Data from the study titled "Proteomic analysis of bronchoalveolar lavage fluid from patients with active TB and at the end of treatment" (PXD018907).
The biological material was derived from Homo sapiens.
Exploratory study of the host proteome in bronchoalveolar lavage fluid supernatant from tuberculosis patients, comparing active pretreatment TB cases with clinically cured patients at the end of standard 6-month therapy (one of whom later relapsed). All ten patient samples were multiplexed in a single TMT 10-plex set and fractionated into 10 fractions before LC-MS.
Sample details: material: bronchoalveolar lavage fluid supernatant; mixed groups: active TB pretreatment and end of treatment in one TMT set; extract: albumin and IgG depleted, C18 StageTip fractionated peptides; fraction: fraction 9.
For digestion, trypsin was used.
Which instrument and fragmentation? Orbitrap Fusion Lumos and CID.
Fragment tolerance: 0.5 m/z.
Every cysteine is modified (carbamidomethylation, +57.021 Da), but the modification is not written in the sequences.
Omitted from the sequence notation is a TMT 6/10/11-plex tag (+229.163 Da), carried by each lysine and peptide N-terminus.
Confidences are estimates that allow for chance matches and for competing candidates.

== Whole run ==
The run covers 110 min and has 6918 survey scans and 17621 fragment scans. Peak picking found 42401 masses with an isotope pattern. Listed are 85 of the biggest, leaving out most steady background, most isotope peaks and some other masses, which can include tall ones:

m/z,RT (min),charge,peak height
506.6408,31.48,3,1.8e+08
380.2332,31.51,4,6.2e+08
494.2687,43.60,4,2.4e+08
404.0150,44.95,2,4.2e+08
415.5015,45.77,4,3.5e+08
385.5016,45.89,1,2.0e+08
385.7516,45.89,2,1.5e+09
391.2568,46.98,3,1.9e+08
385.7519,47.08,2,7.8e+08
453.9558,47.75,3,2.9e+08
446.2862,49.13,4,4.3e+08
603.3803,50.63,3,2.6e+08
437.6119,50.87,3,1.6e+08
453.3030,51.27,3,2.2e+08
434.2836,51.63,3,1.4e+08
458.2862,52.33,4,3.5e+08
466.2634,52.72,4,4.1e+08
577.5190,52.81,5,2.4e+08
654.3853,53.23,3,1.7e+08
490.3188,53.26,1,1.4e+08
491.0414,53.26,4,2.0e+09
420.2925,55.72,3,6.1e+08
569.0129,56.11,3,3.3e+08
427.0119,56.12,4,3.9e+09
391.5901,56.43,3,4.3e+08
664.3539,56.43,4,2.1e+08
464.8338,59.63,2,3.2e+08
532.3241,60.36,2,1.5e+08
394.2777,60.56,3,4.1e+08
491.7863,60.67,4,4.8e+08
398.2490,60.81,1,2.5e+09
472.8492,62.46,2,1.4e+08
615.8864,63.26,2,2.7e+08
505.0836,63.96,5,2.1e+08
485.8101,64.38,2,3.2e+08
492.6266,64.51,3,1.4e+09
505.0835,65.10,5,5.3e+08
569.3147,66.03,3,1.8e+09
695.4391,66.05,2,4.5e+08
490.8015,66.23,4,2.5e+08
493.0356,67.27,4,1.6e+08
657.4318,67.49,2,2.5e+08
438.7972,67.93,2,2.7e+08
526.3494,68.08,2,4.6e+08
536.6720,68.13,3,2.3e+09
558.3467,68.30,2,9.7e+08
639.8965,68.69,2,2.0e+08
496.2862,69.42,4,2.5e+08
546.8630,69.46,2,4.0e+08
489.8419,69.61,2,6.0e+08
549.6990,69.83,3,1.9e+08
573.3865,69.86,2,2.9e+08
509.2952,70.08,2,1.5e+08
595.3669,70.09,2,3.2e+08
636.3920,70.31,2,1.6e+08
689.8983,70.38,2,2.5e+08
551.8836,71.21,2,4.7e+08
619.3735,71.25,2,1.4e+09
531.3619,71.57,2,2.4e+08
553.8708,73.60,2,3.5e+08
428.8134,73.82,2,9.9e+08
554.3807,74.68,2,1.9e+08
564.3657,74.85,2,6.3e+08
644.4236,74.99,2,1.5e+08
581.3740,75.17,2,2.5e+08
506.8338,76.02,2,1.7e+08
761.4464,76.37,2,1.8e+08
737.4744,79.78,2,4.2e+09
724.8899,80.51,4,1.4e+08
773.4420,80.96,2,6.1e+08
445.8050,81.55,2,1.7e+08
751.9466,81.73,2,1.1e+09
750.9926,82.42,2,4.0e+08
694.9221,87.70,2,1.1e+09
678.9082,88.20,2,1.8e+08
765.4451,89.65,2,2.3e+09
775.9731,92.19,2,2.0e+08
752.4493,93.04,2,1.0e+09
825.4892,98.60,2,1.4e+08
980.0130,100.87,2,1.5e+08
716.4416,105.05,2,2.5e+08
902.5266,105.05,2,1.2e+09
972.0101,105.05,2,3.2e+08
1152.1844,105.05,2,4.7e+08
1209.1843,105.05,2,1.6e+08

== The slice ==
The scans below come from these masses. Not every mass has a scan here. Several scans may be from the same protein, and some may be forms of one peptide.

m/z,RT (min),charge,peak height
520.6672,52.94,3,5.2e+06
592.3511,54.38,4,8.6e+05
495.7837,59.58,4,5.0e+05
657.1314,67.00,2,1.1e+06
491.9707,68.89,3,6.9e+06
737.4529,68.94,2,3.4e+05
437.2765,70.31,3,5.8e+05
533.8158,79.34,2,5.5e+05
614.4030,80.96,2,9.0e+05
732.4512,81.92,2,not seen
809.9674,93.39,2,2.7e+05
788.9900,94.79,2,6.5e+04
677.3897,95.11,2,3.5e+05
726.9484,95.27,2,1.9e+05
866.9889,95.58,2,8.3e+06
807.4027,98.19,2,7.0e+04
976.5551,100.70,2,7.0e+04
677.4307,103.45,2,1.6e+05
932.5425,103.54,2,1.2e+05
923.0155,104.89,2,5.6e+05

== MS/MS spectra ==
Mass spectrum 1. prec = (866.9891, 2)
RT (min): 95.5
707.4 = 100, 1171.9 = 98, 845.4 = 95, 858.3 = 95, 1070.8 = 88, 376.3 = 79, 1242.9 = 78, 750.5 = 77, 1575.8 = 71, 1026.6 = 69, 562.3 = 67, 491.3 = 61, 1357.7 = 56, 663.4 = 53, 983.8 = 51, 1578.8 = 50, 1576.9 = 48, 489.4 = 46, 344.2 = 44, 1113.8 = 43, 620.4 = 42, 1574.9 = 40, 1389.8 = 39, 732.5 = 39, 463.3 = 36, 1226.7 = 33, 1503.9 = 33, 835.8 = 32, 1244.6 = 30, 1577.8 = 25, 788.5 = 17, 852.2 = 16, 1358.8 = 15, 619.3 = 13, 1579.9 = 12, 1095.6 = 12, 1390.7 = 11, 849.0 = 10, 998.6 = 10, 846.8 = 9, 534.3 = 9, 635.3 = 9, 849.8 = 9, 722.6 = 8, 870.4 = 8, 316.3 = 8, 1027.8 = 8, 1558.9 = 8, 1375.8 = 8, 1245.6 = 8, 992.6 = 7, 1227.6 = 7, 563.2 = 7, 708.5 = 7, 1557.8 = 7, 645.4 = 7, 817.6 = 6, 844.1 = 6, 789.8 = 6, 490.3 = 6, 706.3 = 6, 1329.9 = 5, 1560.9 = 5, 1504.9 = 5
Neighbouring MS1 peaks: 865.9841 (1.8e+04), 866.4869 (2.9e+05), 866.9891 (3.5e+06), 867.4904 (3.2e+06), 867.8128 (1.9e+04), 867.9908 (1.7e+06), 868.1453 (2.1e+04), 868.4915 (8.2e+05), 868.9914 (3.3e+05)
Call: NFATSLYSMIK (high, 99%)
From: Annexin A5 (ANXA5, P08758)
Annotated peaks:
316.3	a1
344.2	b1
376.3	y1
463.3	a2
489.4	y2
490.3	y2 isotope
491.3	b2
534.3	a3
562.3	b3
563.2	b3 isotope
620.4	y3
635.3	a4
645.4	b4-H2O
663.4	b4
707.4	y4
708.5	y4 isotope
750.5	b5
858.3	p-H2O 2+
870.4	y5
983.8	y6
998.6	a7
1026.6	b7
1027.8	b7 isotope
1070.8	y7
1095.6	b8-H2O
1171.9	y8
1226.7	b9-H2O
1242.9	y9
1244.6	b9
1245.6	b9 isotope
1357.7	b10
1358.8	b10 isotope
1389.8	y10
1390.7	y10 isotope

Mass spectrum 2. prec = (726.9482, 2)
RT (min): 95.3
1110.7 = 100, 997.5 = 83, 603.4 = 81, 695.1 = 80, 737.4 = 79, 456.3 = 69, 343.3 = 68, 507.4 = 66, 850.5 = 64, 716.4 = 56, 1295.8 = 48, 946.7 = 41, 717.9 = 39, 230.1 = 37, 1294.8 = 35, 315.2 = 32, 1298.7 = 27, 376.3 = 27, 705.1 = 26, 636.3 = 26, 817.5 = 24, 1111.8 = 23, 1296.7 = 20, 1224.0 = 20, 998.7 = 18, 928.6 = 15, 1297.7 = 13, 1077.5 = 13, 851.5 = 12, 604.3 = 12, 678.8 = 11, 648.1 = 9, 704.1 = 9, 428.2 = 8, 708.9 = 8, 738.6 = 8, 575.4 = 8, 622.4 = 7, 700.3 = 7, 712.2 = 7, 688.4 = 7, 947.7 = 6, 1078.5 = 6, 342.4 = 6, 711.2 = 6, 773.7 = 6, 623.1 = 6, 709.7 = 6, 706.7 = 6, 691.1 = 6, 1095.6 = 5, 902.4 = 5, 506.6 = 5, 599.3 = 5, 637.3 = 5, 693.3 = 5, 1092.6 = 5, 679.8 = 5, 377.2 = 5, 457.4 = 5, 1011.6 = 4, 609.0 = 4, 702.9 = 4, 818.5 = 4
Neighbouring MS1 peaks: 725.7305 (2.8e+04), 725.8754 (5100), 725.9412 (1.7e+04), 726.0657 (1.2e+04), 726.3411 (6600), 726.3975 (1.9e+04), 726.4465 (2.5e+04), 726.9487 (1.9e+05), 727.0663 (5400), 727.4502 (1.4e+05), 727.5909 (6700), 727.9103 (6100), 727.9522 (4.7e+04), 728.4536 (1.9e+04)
Call: ILFITEMK (high, 99%)
From: Serine/threonine-protein phosphatase 2A activator (PTPA, Q15257)
Annotated peaks:
315.2	a1
343.3	b1
376.3	y1
377.2	y1 isotope
428.2	a2
456.3	b2
457.4	b2 isotope
507.4	y2
575.4	a3
603.4	b3
604.3	b3 isotope
636.3	y3
637.3	y3 isotope
716.4	b4
717.9	p-H2O 2+
737.4	y4
738.6	y4 isotope
817.5	b5
818.5	b5 isotope
850.5	y5
851.5	y5 isotope
928.6	b6-H2O
946.7	b6
947.7	b6 isotope
997.5	y6
998.7	y6 isotope
1077.5	b7
1078.5	b7 isotope
1092.6	y7-H2O
1110.7	y7
1111.8	y7 isotope

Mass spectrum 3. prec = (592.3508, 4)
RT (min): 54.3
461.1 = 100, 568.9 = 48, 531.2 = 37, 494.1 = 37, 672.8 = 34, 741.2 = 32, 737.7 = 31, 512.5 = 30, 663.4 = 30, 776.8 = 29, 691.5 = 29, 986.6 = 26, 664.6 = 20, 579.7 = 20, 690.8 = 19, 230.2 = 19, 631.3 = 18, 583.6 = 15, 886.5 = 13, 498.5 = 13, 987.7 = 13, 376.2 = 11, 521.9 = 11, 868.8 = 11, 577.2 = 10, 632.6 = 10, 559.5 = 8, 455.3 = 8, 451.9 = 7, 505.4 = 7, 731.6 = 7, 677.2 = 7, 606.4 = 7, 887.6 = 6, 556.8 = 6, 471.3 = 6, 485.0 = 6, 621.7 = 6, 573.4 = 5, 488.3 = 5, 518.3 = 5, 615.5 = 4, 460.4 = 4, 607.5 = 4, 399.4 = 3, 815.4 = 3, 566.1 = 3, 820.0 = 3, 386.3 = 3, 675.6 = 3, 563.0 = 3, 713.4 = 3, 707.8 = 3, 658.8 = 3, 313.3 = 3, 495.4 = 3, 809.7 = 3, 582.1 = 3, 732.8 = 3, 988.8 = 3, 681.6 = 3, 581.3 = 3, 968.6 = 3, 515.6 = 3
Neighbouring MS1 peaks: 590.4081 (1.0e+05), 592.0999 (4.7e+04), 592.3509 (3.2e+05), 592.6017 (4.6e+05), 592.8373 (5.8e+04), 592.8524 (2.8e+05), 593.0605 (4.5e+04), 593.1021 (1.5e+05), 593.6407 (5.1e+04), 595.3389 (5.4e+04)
Call: IGACPSAHKPLLGTEK (high, 99%)
From: Prosaposin (PSAP, P07602)
Annotated peaks:
376.2	y1
461.1	b9 3+
471.3	b3
505.4	y2
512.5	b8 2+
531.2	b11 3+
568.9	b12 3+
579.7	y12 3+
606.4	y3
631.3	b4
663.4	y4
672.8	y8 2+
690.8	b9 2+
741.2	y9 2+
776.8	y10 2+
815.4	b6
820.0	y11 2+
868.8	y12 2+
886.5	b7
887.6	b7 isotope
968.6	y7-H2O
986.6	y7
987.7	y7 isotope

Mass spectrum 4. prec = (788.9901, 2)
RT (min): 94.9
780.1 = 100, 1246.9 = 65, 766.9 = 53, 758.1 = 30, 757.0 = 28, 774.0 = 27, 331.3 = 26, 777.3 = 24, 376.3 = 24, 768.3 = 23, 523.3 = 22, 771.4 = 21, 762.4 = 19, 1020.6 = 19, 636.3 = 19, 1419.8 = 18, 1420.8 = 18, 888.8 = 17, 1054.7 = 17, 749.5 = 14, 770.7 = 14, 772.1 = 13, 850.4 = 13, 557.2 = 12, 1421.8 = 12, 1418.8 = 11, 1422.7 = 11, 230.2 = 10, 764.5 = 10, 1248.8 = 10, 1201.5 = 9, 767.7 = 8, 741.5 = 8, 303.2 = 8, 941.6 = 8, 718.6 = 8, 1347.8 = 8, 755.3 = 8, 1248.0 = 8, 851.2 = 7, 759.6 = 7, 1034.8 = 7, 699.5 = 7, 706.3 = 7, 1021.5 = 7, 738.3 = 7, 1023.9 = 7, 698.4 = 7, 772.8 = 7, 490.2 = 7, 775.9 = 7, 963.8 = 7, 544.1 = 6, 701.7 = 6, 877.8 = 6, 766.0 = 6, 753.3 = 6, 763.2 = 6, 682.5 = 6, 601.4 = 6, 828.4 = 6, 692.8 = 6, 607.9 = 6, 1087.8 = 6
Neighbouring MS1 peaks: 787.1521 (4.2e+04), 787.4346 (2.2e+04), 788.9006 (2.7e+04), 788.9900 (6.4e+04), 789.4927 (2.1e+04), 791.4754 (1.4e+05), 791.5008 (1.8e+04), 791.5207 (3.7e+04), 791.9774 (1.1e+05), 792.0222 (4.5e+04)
Call: TPEGLTLLFK (high, 99%)
From: Dopamine beta-hydroxylase (DBH, P09172)
Annotated peaks:
303.2	a1
331.3	b1
376.3	y1
523.3	y2
557.2	b3
636.3	y3
699.5	a5
749.5	y4
780.1	p-H2O 2+
828.4	b6
850.4	y5
851.2	y5 isotope
941.6	b7
963.8	y6
1020.6	y7
1021.5	y7 isotope
1054.7	b8
1201.5	b9
1246.9	y9
1248.0	y9 isotope

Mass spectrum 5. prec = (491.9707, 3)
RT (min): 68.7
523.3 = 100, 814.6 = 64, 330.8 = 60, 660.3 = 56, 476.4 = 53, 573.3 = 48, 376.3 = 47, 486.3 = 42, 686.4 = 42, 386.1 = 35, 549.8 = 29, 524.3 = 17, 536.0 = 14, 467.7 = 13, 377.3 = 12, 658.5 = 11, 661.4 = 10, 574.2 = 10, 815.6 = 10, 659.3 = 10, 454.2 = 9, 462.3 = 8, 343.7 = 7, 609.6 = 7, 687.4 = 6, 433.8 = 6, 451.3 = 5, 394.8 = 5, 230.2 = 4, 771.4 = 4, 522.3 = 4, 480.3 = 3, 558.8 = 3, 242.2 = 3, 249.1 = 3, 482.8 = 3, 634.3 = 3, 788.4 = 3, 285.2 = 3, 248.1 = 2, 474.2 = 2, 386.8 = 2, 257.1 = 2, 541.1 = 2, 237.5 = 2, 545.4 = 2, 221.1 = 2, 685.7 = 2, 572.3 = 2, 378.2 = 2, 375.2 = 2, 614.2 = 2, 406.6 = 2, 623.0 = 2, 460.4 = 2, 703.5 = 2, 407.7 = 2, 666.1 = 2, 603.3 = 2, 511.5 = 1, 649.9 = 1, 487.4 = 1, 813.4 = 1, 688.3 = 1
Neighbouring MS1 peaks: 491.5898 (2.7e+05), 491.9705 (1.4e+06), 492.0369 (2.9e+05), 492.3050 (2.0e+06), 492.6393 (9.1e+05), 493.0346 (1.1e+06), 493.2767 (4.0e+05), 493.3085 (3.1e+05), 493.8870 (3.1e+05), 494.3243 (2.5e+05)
Call: FPVIQHFK (high, 99%)
From: Serine/threonine-protein phosphatase 2A activator (PTPA, Q15257)
Annotated peaks:
330.8	y3 2+
343.7	b4 2+
376.3	y1
394.8	y4 2+
451.3	y5 2+
467.7	b6-H2O 2+ or b6-NH3 2+
476.4	b6 2+
486.3	p-H2O 3+
523.3	y2
524.3	y2 isotope
545.4	a3
549.8	b7 2+ or y7 2+
573.3	b3
574.2	b3 isotope
660.3	y3
661.4	y3 isotope
686.4	b4
687.4	b4 isotope
771.4	y4-NH3
788.4	y4
814.6	b5
815.6	b5 isotope

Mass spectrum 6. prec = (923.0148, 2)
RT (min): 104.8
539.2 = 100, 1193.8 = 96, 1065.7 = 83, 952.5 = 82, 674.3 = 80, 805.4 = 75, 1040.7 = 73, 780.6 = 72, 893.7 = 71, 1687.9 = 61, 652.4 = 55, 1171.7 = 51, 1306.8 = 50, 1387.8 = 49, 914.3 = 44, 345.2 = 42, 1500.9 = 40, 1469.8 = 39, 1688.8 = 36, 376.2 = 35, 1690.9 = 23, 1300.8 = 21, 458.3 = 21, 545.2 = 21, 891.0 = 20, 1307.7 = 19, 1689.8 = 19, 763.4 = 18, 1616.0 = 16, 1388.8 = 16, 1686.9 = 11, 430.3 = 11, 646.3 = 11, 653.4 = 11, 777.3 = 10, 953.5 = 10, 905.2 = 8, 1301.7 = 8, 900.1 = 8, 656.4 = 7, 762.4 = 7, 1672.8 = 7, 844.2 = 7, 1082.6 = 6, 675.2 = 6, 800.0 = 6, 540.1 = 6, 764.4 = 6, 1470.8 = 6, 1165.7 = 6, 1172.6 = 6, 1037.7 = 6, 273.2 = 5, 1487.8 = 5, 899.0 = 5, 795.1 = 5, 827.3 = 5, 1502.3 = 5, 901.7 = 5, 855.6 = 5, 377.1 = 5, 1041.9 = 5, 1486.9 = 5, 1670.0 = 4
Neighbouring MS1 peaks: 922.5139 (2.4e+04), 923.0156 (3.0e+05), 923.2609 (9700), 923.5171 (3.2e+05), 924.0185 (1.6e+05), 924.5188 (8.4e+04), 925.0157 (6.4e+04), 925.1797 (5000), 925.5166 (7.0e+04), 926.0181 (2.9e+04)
Call: DISEMFLQIYK (high, 99%)
From: Mucin-1 (MUC1, P15941)
Annotated peaks:
345.2	b1
376.2	y1
377.1	y1 isotope
430.3	a2
458.3	b2
539.2	y2
540.1	y2 isotope
545.2	b3
646.3	a4
652.4	y3
653.4	y3 isotope
656.4	b4-H2O
674.3	b4
675.2	b4 isotope
780.6	y4
805.4	b5
893.7	y5
914.3	p-H2O 2+
952.5	b6
953.5	b6 isotope
1037.7	a7
1040.7	y6
1041.9	y6 isotope
1065.7	b7
1165.7	a8
1171.7	y7
1172.6	y7 isotope
1193.8	b8
1300.8	y8
1301.7	y8 isotope
1306.8	b9
1307.7	b9 isotope
1387.8	y9
1388.8	y9 isotope
1469.8	b10
1470.8	b10 isotope
1500.9	y10

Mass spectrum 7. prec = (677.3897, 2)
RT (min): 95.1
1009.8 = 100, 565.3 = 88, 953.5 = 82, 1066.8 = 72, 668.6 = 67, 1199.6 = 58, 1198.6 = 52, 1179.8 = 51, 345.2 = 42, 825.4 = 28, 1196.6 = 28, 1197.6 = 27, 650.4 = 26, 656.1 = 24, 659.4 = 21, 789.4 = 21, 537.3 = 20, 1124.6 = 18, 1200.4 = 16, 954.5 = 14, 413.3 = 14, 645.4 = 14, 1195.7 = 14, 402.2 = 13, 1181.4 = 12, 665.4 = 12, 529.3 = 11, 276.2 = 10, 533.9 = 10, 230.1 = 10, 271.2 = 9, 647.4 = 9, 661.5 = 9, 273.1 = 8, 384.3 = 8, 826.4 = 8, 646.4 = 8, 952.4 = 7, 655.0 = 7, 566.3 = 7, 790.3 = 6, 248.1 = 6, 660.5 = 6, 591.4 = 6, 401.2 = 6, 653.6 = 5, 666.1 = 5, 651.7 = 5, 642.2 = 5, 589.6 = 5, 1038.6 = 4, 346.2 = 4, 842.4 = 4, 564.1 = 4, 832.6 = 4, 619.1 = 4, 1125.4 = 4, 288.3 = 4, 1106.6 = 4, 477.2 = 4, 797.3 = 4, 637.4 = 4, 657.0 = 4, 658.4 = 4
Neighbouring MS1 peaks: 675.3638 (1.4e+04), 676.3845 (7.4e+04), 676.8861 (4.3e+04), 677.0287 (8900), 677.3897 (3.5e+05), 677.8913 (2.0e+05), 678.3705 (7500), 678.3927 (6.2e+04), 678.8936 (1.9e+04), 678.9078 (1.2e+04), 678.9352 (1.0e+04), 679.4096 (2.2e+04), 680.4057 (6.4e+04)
Call: DGYLFQLLR (high, 99%)
From: Histidine-rich glycoprotein (HRG, P04196)
Annotated peaks:
271.2	y2-NH3
288.3	y2
345.2	b1
401.2	y3
402.2	b2
529.3	y4
537.3	a3
565.3	b3
566.3	b3 isotope
650.4	a4
658.4	y5-H2O
659.4	y5-NH3
668.6	p-H2O 2+
789.4	y6
790.3	y6 isotope
825.4	b5
826.4	b5 isotope
953.5	b6
954.5	b6 isotope
1009.8	y8
1038.6	a7
1066.8	b7
1179.8	b8

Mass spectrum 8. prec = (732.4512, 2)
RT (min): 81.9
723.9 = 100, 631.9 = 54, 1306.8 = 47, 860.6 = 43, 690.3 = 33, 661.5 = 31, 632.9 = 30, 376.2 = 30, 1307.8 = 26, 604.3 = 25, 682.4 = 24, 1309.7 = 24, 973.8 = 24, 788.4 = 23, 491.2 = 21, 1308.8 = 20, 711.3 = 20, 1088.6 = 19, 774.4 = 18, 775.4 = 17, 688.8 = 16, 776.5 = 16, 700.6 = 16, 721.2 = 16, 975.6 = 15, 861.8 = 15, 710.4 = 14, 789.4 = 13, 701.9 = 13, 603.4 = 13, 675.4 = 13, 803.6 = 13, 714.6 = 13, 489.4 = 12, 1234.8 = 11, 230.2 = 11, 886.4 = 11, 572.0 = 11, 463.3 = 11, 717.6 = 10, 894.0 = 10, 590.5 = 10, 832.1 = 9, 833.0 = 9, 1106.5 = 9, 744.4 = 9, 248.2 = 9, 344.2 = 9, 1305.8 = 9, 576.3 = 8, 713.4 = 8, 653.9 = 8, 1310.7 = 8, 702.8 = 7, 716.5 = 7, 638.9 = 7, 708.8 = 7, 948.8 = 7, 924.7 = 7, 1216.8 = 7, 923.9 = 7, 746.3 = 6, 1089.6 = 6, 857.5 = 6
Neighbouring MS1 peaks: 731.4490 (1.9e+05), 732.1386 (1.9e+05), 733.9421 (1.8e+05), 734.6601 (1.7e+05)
Call: GGFLGLSNIK (high, 99%)
From: Mucin-1 (MUC1, P15941)
Annotated peaks:
344.2	b2
376.2	y1
463.3	a3
489.4	y2
491.2	b3
576.3	a4
603.4	y3
604.3	b4
661.5	b5
690.3	y4
746.3	a6
774.4	b6
803.6	y5
860.6	y6
973.8	y7
975.6	b8
1088.6	b9
1089.6	b9 isotope

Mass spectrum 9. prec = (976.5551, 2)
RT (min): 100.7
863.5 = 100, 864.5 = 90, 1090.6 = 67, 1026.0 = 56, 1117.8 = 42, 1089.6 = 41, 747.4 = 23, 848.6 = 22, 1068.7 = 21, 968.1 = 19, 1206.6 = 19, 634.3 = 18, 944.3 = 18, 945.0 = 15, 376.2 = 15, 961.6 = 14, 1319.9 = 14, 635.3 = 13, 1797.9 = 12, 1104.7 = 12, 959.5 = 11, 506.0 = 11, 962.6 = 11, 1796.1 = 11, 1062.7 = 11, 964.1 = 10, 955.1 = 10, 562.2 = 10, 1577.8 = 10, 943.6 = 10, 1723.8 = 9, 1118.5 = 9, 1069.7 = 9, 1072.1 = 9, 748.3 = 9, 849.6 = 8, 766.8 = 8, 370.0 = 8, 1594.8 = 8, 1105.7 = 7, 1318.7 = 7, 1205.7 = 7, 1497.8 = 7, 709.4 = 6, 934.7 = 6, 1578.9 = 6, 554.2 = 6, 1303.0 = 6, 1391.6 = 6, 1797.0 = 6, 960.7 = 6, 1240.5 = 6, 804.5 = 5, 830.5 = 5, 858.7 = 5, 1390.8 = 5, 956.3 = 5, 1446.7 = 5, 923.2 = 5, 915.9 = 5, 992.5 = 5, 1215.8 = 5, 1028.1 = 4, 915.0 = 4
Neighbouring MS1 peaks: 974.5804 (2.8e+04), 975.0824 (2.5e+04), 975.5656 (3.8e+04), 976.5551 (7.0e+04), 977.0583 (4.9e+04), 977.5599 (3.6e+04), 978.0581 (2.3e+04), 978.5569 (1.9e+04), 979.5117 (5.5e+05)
Call: EFQLTLQPGFWK (high, 99%)
From: UPF0764 protein C16orf89 (C16orf89, Q6UX73)
Annotated peaks:
376.2	y1
506.0	b2
562.2	y2
634.3	b3
709.4	y3
747.4	b4
748.3	b4 isotope
830.5	b5-H2O
848.6	b5
849.6	b5 isotope
863.5	y5
943.6	b6-H2O
961.6	b6
962.6	b6 isotope
1089.6	b7
1104.7	y7
1105.7	y7 isotope
1205.7	y8
1215.8	a9
1318.7	y9
1390.8	b10
1446.7	y10

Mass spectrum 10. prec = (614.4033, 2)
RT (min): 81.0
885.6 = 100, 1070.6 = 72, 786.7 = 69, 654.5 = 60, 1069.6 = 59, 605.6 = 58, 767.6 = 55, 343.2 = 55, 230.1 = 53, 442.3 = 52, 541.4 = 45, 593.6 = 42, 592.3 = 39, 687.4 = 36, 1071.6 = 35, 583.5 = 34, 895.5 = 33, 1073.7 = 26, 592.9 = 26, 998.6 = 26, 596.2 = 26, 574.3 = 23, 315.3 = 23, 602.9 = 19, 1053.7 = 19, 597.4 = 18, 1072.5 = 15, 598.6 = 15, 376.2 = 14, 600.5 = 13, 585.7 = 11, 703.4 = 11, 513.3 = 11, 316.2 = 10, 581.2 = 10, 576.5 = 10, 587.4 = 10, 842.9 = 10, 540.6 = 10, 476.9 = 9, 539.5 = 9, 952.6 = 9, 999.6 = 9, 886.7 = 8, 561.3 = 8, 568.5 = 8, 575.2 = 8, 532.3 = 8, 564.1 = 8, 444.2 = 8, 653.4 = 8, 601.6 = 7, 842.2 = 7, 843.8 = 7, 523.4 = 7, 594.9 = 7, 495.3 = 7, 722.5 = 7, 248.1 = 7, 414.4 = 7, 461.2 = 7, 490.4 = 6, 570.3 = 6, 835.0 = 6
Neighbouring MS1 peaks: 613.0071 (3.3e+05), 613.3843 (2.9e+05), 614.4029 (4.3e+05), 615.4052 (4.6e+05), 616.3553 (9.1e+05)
Call: LVVLLQGTR (high, 99%)
From: Annexin A6 (ANXA6, P08133)
Annotated peaks:
315.3	a1
343.2	b1
414.4	a2
442.3	b2
444.2	y4-NH3
461.2	y4
513.3	a3
523.4	b3-H2O
541.4	b3
574.3	y5
575.2	y5 isotope
605.6	p-H2O 2+
654.5	b4
687.4	y6
767.6	b5
786.7	y7
885.6	y8
886.7	y8 isotope
895.5	b6
952.6	b7
1053.7	b8

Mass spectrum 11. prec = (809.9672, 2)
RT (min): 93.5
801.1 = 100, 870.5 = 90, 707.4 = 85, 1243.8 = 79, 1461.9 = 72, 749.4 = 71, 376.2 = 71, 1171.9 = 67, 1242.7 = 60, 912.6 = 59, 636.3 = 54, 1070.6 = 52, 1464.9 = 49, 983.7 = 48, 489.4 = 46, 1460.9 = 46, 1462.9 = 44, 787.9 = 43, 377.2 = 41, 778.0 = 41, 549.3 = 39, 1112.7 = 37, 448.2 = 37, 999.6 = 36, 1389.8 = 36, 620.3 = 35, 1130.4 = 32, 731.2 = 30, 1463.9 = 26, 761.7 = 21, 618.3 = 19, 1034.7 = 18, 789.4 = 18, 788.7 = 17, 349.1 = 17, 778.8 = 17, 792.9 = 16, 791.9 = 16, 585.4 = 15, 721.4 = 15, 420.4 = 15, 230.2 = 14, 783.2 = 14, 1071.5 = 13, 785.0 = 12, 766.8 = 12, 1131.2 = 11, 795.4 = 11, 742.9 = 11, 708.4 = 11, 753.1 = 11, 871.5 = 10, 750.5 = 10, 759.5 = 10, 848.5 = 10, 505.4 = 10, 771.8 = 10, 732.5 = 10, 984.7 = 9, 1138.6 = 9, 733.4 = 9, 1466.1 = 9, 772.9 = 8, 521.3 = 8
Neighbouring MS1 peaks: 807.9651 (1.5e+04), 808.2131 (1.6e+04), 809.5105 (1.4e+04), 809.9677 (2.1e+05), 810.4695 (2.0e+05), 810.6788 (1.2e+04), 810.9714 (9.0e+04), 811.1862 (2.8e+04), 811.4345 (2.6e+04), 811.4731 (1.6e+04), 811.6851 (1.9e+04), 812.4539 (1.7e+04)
Compared with scan 1, the neutral mass is about 114.04 Da lighter. Shared peaks include that scan's y1, y2, y3, y4, y5, y6, y7 and y9. Shifted by that mass: scan 1's b3 to 448.2 (b2 here), b4 to 549.3 (b3 here), b5 to 636.3 (b4 here), b7 to 912.6 (b6 here).
Call: FATSLYSMIK (high, 99%)
From: Annexin A5 (ANXA5, P08758)
Annotated peaks:
349.1	a1
376.2	y1
420.4	a2
448.2	b2
489.4	y2
521.3	a3
549.3	b3
618.3	b4-H2O
620.3	y3
636.3	b4
707.4	y4
708.4	y4 isotope
721.4	a5
749.4	b5
750.5	b5 isotope
801.1	p-H2O 2+
870.5	y5
871.5	y5 isotope
912.6	b6
983.7	y6
984.7	y6 isotope
999.6	b7
1070.6	y7
1071.5	y7 isotope
1242.7	y9

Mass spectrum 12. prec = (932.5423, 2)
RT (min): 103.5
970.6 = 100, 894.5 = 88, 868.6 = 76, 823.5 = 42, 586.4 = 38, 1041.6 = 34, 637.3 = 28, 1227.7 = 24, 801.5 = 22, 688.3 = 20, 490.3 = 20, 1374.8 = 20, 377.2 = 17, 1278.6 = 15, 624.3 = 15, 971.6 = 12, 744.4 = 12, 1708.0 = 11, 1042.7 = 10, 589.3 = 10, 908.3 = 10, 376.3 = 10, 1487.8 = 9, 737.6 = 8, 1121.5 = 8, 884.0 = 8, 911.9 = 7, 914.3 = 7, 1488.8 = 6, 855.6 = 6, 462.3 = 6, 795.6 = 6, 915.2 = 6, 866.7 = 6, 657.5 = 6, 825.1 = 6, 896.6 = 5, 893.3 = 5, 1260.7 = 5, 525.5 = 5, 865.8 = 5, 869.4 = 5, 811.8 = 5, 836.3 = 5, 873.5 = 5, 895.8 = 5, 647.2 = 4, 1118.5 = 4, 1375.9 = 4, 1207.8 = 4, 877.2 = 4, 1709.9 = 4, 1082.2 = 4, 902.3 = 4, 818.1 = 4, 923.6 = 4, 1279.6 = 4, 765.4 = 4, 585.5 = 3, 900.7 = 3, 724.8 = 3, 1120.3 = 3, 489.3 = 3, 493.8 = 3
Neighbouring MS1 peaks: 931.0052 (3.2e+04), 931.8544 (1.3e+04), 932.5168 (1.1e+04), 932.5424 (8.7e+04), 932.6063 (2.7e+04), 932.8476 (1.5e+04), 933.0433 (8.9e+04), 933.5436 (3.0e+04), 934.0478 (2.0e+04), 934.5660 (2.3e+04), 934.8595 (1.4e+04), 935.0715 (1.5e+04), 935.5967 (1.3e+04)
Call: FIFWAPESAPLK (high, 99%)
From: Cofilin-1 (CFL1, P23528) (or a close relative)
Annotated peaks:
376.3	y1
377.2	b1
462.3	a2
489.3	y2
490.3	b2
586.4	y3
637.3	b3
657.5	y4
688.3	y10 2+
744.4	y5
823.5	b4
855.6	y6-H2O
866.7	a5
873.5	y6
894.5	b5
923.6	p-H2O 2+
970.6	y7
971.6	y7 isotope
1041.6	y8
1042.7	y8 isotope
1227.7	y9
1260.7	b9-H2O
1278.6	b9
1279.6	b9 isotope
1374.8	y10
1375.9	y10 isotope
1487.8	y11
1488.8	b11

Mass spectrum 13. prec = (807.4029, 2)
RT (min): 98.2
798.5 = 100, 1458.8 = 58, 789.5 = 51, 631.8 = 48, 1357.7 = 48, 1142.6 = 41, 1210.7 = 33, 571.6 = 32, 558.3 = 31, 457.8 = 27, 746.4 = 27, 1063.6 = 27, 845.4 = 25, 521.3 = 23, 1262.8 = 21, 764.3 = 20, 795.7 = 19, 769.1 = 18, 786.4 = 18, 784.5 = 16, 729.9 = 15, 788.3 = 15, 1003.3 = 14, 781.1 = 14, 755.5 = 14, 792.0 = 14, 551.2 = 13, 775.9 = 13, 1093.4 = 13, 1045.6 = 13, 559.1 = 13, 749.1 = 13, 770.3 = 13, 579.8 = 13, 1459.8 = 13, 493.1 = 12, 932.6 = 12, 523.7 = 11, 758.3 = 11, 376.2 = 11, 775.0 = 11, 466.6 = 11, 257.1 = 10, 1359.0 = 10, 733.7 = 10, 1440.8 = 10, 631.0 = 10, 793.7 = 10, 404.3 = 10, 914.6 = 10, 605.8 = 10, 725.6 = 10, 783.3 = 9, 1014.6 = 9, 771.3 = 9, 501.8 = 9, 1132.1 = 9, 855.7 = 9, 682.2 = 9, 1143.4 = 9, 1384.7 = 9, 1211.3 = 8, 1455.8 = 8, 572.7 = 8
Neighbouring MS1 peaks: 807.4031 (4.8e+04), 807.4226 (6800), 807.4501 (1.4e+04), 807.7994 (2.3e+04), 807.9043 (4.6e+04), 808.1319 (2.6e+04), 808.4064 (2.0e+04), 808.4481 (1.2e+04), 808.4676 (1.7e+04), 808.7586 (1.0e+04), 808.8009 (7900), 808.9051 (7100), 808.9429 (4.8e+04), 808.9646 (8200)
Call: SGFPQVSMFFTH (high, 99%)
From: Histidine-rich glycoprotein (HRG, P04196)
Annotated peaks:
257.1	y2
404.3	y3
521.3	b3
551.2	y4
746.4	b5
798.5	p-H2O 2+
845.4	b6
914.6	b7-H2O
932.6	b7
1045.6	b8-H2O
1063.6	b8
1093.4	y9
1210.7	b9
1357.7	b10
1458.8	b11
1459.8	b11 isotope

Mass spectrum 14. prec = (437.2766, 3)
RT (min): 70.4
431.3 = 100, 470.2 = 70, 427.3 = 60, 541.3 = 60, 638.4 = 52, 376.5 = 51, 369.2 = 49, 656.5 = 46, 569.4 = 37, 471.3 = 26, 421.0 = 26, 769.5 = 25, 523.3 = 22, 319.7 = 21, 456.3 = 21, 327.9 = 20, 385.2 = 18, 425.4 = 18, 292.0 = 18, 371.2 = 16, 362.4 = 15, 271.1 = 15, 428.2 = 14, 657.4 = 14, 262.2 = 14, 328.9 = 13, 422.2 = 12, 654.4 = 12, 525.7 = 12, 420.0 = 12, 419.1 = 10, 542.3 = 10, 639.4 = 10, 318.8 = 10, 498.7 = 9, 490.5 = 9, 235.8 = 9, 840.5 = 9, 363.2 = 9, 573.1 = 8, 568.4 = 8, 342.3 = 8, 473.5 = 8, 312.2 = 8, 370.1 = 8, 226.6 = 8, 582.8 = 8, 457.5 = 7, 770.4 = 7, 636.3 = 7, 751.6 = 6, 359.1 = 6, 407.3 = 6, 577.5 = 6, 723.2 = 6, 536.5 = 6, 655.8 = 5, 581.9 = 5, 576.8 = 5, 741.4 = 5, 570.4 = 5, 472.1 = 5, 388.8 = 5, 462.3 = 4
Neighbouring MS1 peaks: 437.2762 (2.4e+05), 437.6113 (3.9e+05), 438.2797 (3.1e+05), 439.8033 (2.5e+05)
Call: ILISLATGHR (high, 99%)
From: Annexin A6 (ANXA6, P08133)
Annotated peaks:
235.8	y4 2+
262.2	y5-H2O 2+
271.1	y5 2+
312.2	y2
327.9	y6 2+
369.2	y3
370.1	y3 isotope
371.2	y7 2+
376.5	b5-H2O 2+
385.2	b5 2+
421.0	b6 2+
431.3	p-H2O 3+
456.3	b2
462.3	b7-H2O 2+
470.2	y4
523.3	y5-H2O
541.3	y5
542.3	y5 isotope
568.4	b9 2+
569.4	b3
570.4	b3 isotope
636.3	y6-H2O
638.4	b4-H2O
639.4	b4-H2O isotope
654.4	y6
656.5	b4
657.4	b4 isotope
741.4	y7
769.5	b5
770.4	b5 isotope
840.5	b6

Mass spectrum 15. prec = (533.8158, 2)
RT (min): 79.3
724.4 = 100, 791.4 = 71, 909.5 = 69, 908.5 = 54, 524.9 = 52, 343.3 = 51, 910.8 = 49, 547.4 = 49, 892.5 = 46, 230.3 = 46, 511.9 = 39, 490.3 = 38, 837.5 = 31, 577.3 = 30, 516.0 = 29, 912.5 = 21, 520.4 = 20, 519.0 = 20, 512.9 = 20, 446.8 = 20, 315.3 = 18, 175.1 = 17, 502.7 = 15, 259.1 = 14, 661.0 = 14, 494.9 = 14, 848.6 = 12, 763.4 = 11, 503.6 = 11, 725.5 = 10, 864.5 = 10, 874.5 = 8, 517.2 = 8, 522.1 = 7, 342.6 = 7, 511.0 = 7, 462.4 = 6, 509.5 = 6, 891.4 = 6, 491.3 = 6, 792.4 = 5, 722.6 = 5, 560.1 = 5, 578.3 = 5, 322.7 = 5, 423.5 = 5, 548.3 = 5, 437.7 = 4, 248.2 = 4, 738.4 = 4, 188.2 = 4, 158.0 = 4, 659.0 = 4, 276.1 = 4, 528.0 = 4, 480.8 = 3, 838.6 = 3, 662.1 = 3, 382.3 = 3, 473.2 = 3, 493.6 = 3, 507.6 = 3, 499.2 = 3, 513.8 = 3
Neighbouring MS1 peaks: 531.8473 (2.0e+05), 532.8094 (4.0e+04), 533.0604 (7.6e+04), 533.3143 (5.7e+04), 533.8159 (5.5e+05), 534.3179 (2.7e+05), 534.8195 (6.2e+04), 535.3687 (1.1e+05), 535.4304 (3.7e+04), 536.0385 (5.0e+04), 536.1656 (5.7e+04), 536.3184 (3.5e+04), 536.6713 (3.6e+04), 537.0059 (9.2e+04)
Call: LFGPFTR (high, 99%)
From: Cytochrome b-245 light chain (CYBA, P13498)
Annotated peaks:
158.0	y1-NH3
175.1	y1
259.1	y2-NH3
276.1	y2
315.3	a1
343.3	b1
462.4	a2
490.3	b2
491.3	b2 isotope
520.4	y4
524.9	p-H2O 2+
547.4	b3
548.3	b3 isotope
577.3	y5
578.3	y5 isotope
724.4	y6
725.5	y6 isotope
763.4	a5
791.4	b5
792.4	b5 isotope
864.5	a6
874.5	b6-H2O
892.5	b6

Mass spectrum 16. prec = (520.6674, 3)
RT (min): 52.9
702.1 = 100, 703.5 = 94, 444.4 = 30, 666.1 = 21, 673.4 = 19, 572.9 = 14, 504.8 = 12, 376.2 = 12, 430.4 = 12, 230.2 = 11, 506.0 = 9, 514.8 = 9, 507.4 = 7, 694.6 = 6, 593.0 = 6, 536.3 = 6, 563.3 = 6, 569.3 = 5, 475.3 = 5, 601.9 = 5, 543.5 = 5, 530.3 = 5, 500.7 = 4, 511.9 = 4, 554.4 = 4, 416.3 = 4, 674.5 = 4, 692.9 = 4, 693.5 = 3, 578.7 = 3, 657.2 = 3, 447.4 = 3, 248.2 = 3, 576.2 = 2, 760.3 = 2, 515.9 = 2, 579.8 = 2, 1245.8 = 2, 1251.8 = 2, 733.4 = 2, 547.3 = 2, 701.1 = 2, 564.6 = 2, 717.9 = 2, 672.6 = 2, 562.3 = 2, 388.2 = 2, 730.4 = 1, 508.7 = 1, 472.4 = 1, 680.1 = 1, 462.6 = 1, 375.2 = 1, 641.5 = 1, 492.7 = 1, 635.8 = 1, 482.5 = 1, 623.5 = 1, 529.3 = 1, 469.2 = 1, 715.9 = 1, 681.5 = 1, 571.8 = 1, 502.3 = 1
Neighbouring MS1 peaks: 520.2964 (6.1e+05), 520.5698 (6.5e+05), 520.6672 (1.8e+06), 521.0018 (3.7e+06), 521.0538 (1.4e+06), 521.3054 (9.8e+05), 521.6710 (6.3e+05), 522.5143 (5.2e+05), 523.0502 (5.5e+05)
Call: WNKPTVK (high, 99%)
From: Prosaposin (PSAP, P07602)
Annotated peaks:
376.2	y1
416.3	b1
444.4	b3 2+
475.3	y2
514.8	p-H2O 3+
530.3	b2
543.5	b5 2+
572.9	y6 2+
576.2	y3
593.0	b6 2+
673.4	y4
674.5	y4 isotope

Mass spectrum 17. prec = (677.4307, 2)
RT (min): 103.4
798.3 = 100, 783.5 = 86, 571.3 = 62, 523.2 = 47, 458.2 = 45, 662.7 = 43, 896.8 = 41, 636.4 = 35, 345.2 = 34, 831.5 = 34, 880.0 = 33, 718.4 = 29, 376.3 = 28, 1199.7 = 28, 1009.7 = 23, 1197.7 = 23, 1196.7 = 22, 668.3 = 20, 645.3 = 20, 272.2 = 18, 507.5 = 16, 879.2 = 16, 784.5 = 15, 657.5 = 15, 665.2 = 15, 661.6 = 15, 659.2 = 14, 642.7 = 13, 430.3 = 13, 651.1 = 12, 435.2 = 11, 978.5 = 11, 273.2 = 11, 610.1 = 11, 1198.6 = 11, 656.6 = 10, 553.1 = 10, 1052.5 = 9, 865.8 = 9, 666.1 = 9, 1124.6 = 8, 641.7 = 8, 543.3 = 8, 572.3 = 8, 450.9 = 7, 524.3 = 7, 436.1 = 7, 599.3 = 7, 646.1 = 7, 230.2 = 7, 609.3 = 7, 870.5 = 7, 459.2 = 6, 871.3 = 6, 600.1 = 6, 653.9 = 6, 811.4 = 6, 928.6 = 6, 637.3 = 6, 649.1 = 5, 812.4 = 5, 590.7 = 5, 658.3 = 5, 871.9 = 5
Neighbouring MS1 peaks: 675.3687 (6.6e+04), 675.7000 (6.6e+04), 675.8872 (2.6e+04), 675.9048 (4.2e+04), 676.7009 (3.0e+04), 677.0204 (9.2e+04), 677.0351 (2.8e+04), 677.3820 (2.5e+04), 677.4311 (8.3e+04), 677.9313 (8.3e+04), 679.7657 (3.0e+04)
Call: DLIFLFK (high, 99%)
From: Neutrophil collagenase (MMP8, P22894)
Annotated peaks:
345.2	b1
376.3	y1
430.3	a2
458.2	b2
459.2	b2 isotope
523.2	y2
524.3	y2 isotope
543.3	a3
571.3	b3
572.3	b3 isotope
636.4	y3
637.3	y3 isotope
668.3	p-H2O 2+
718.4	b4
783.5	y4
784.5	y4 isotope
831.5	b5
896.8	y5
978.5	b6
1009.7	y6

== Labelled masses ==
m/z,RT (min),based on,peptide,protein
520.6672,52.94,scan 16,WNKPTVK,PSAP
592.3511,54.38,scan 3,IGACPSAHKPLLGTEK,PSAP
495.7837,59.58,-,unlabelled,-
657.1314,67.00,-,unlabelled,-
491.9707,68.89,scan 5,FPVIQHFK,PTPA
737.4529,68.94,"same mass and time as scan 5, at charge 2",FPVIQHFK,PTPA
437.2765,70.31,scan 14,ILISLATGHR,ANXA6
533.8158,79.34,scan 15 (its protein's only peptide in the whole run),LFGPFTR,CYBA (rests on one peptide)
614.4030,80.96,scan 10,LVVLLQGTR,ANXA6
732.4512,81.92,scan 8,GGFLGLSNIK,MUC1
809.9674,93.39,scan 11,FATSLYSMIK,ANXA5
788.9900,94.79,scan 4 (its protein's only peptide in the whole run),TPEGLTLLFK,DBH (rests on one peptide)
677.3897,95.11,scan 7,DGYLFQLLR,HRG
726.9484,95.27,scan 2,ILFITEMK,PTPA
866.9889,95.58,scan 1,NFATSLYSMIK,ANXA5
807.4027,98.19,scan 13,SGFPQVSMFFTH,HRG
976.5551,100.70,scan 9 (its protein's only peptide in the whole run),EFQLTLQPGFWK,C16orf89 (rests on one peptide)
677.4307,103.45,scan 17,DLIFLFK,MMP8
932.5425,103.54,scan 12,FIFWAPESAPLK,CFL1 (or a close relative)
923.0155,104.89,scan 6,DISEMFLQIYK,MUC1

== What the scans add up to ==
- Scans 1 and 11: 2 peptides of Annexin A5 (ANXA5, P08758). These scans cover residues 291-301 of its 320 residues.
- Scans 2 and 5: 2 peptides of Serine/threonine-protein phosphatase 2A activator (PTPA, Q15257). These scans cover residues 292-299 and 338-345 of its 358 residues.
- Scans 3 and 16: 2 peptides of Prosaposin (PSAP, P07602). These scans cover residues 53-59 and 479-494 of its 524 residues.
- Scans 6 and 8: 2 peptides of Mucin-1 (MUC1, P15941). These scans cover residues 1072-1082 and 1084-1093 of its 1255 residues.
- Scans 7 and 13: 2 peptides of Histidine-rich glycoprotein (HRG, P04196). These scans cover residues 44-52 and 510-521 of its 525 residues.
- Scans 10 and 14: 2 peptides of Annexin A6 (ANXA6, P08133). These scans cover residues 158-166 and 500-509 of its 673 residues.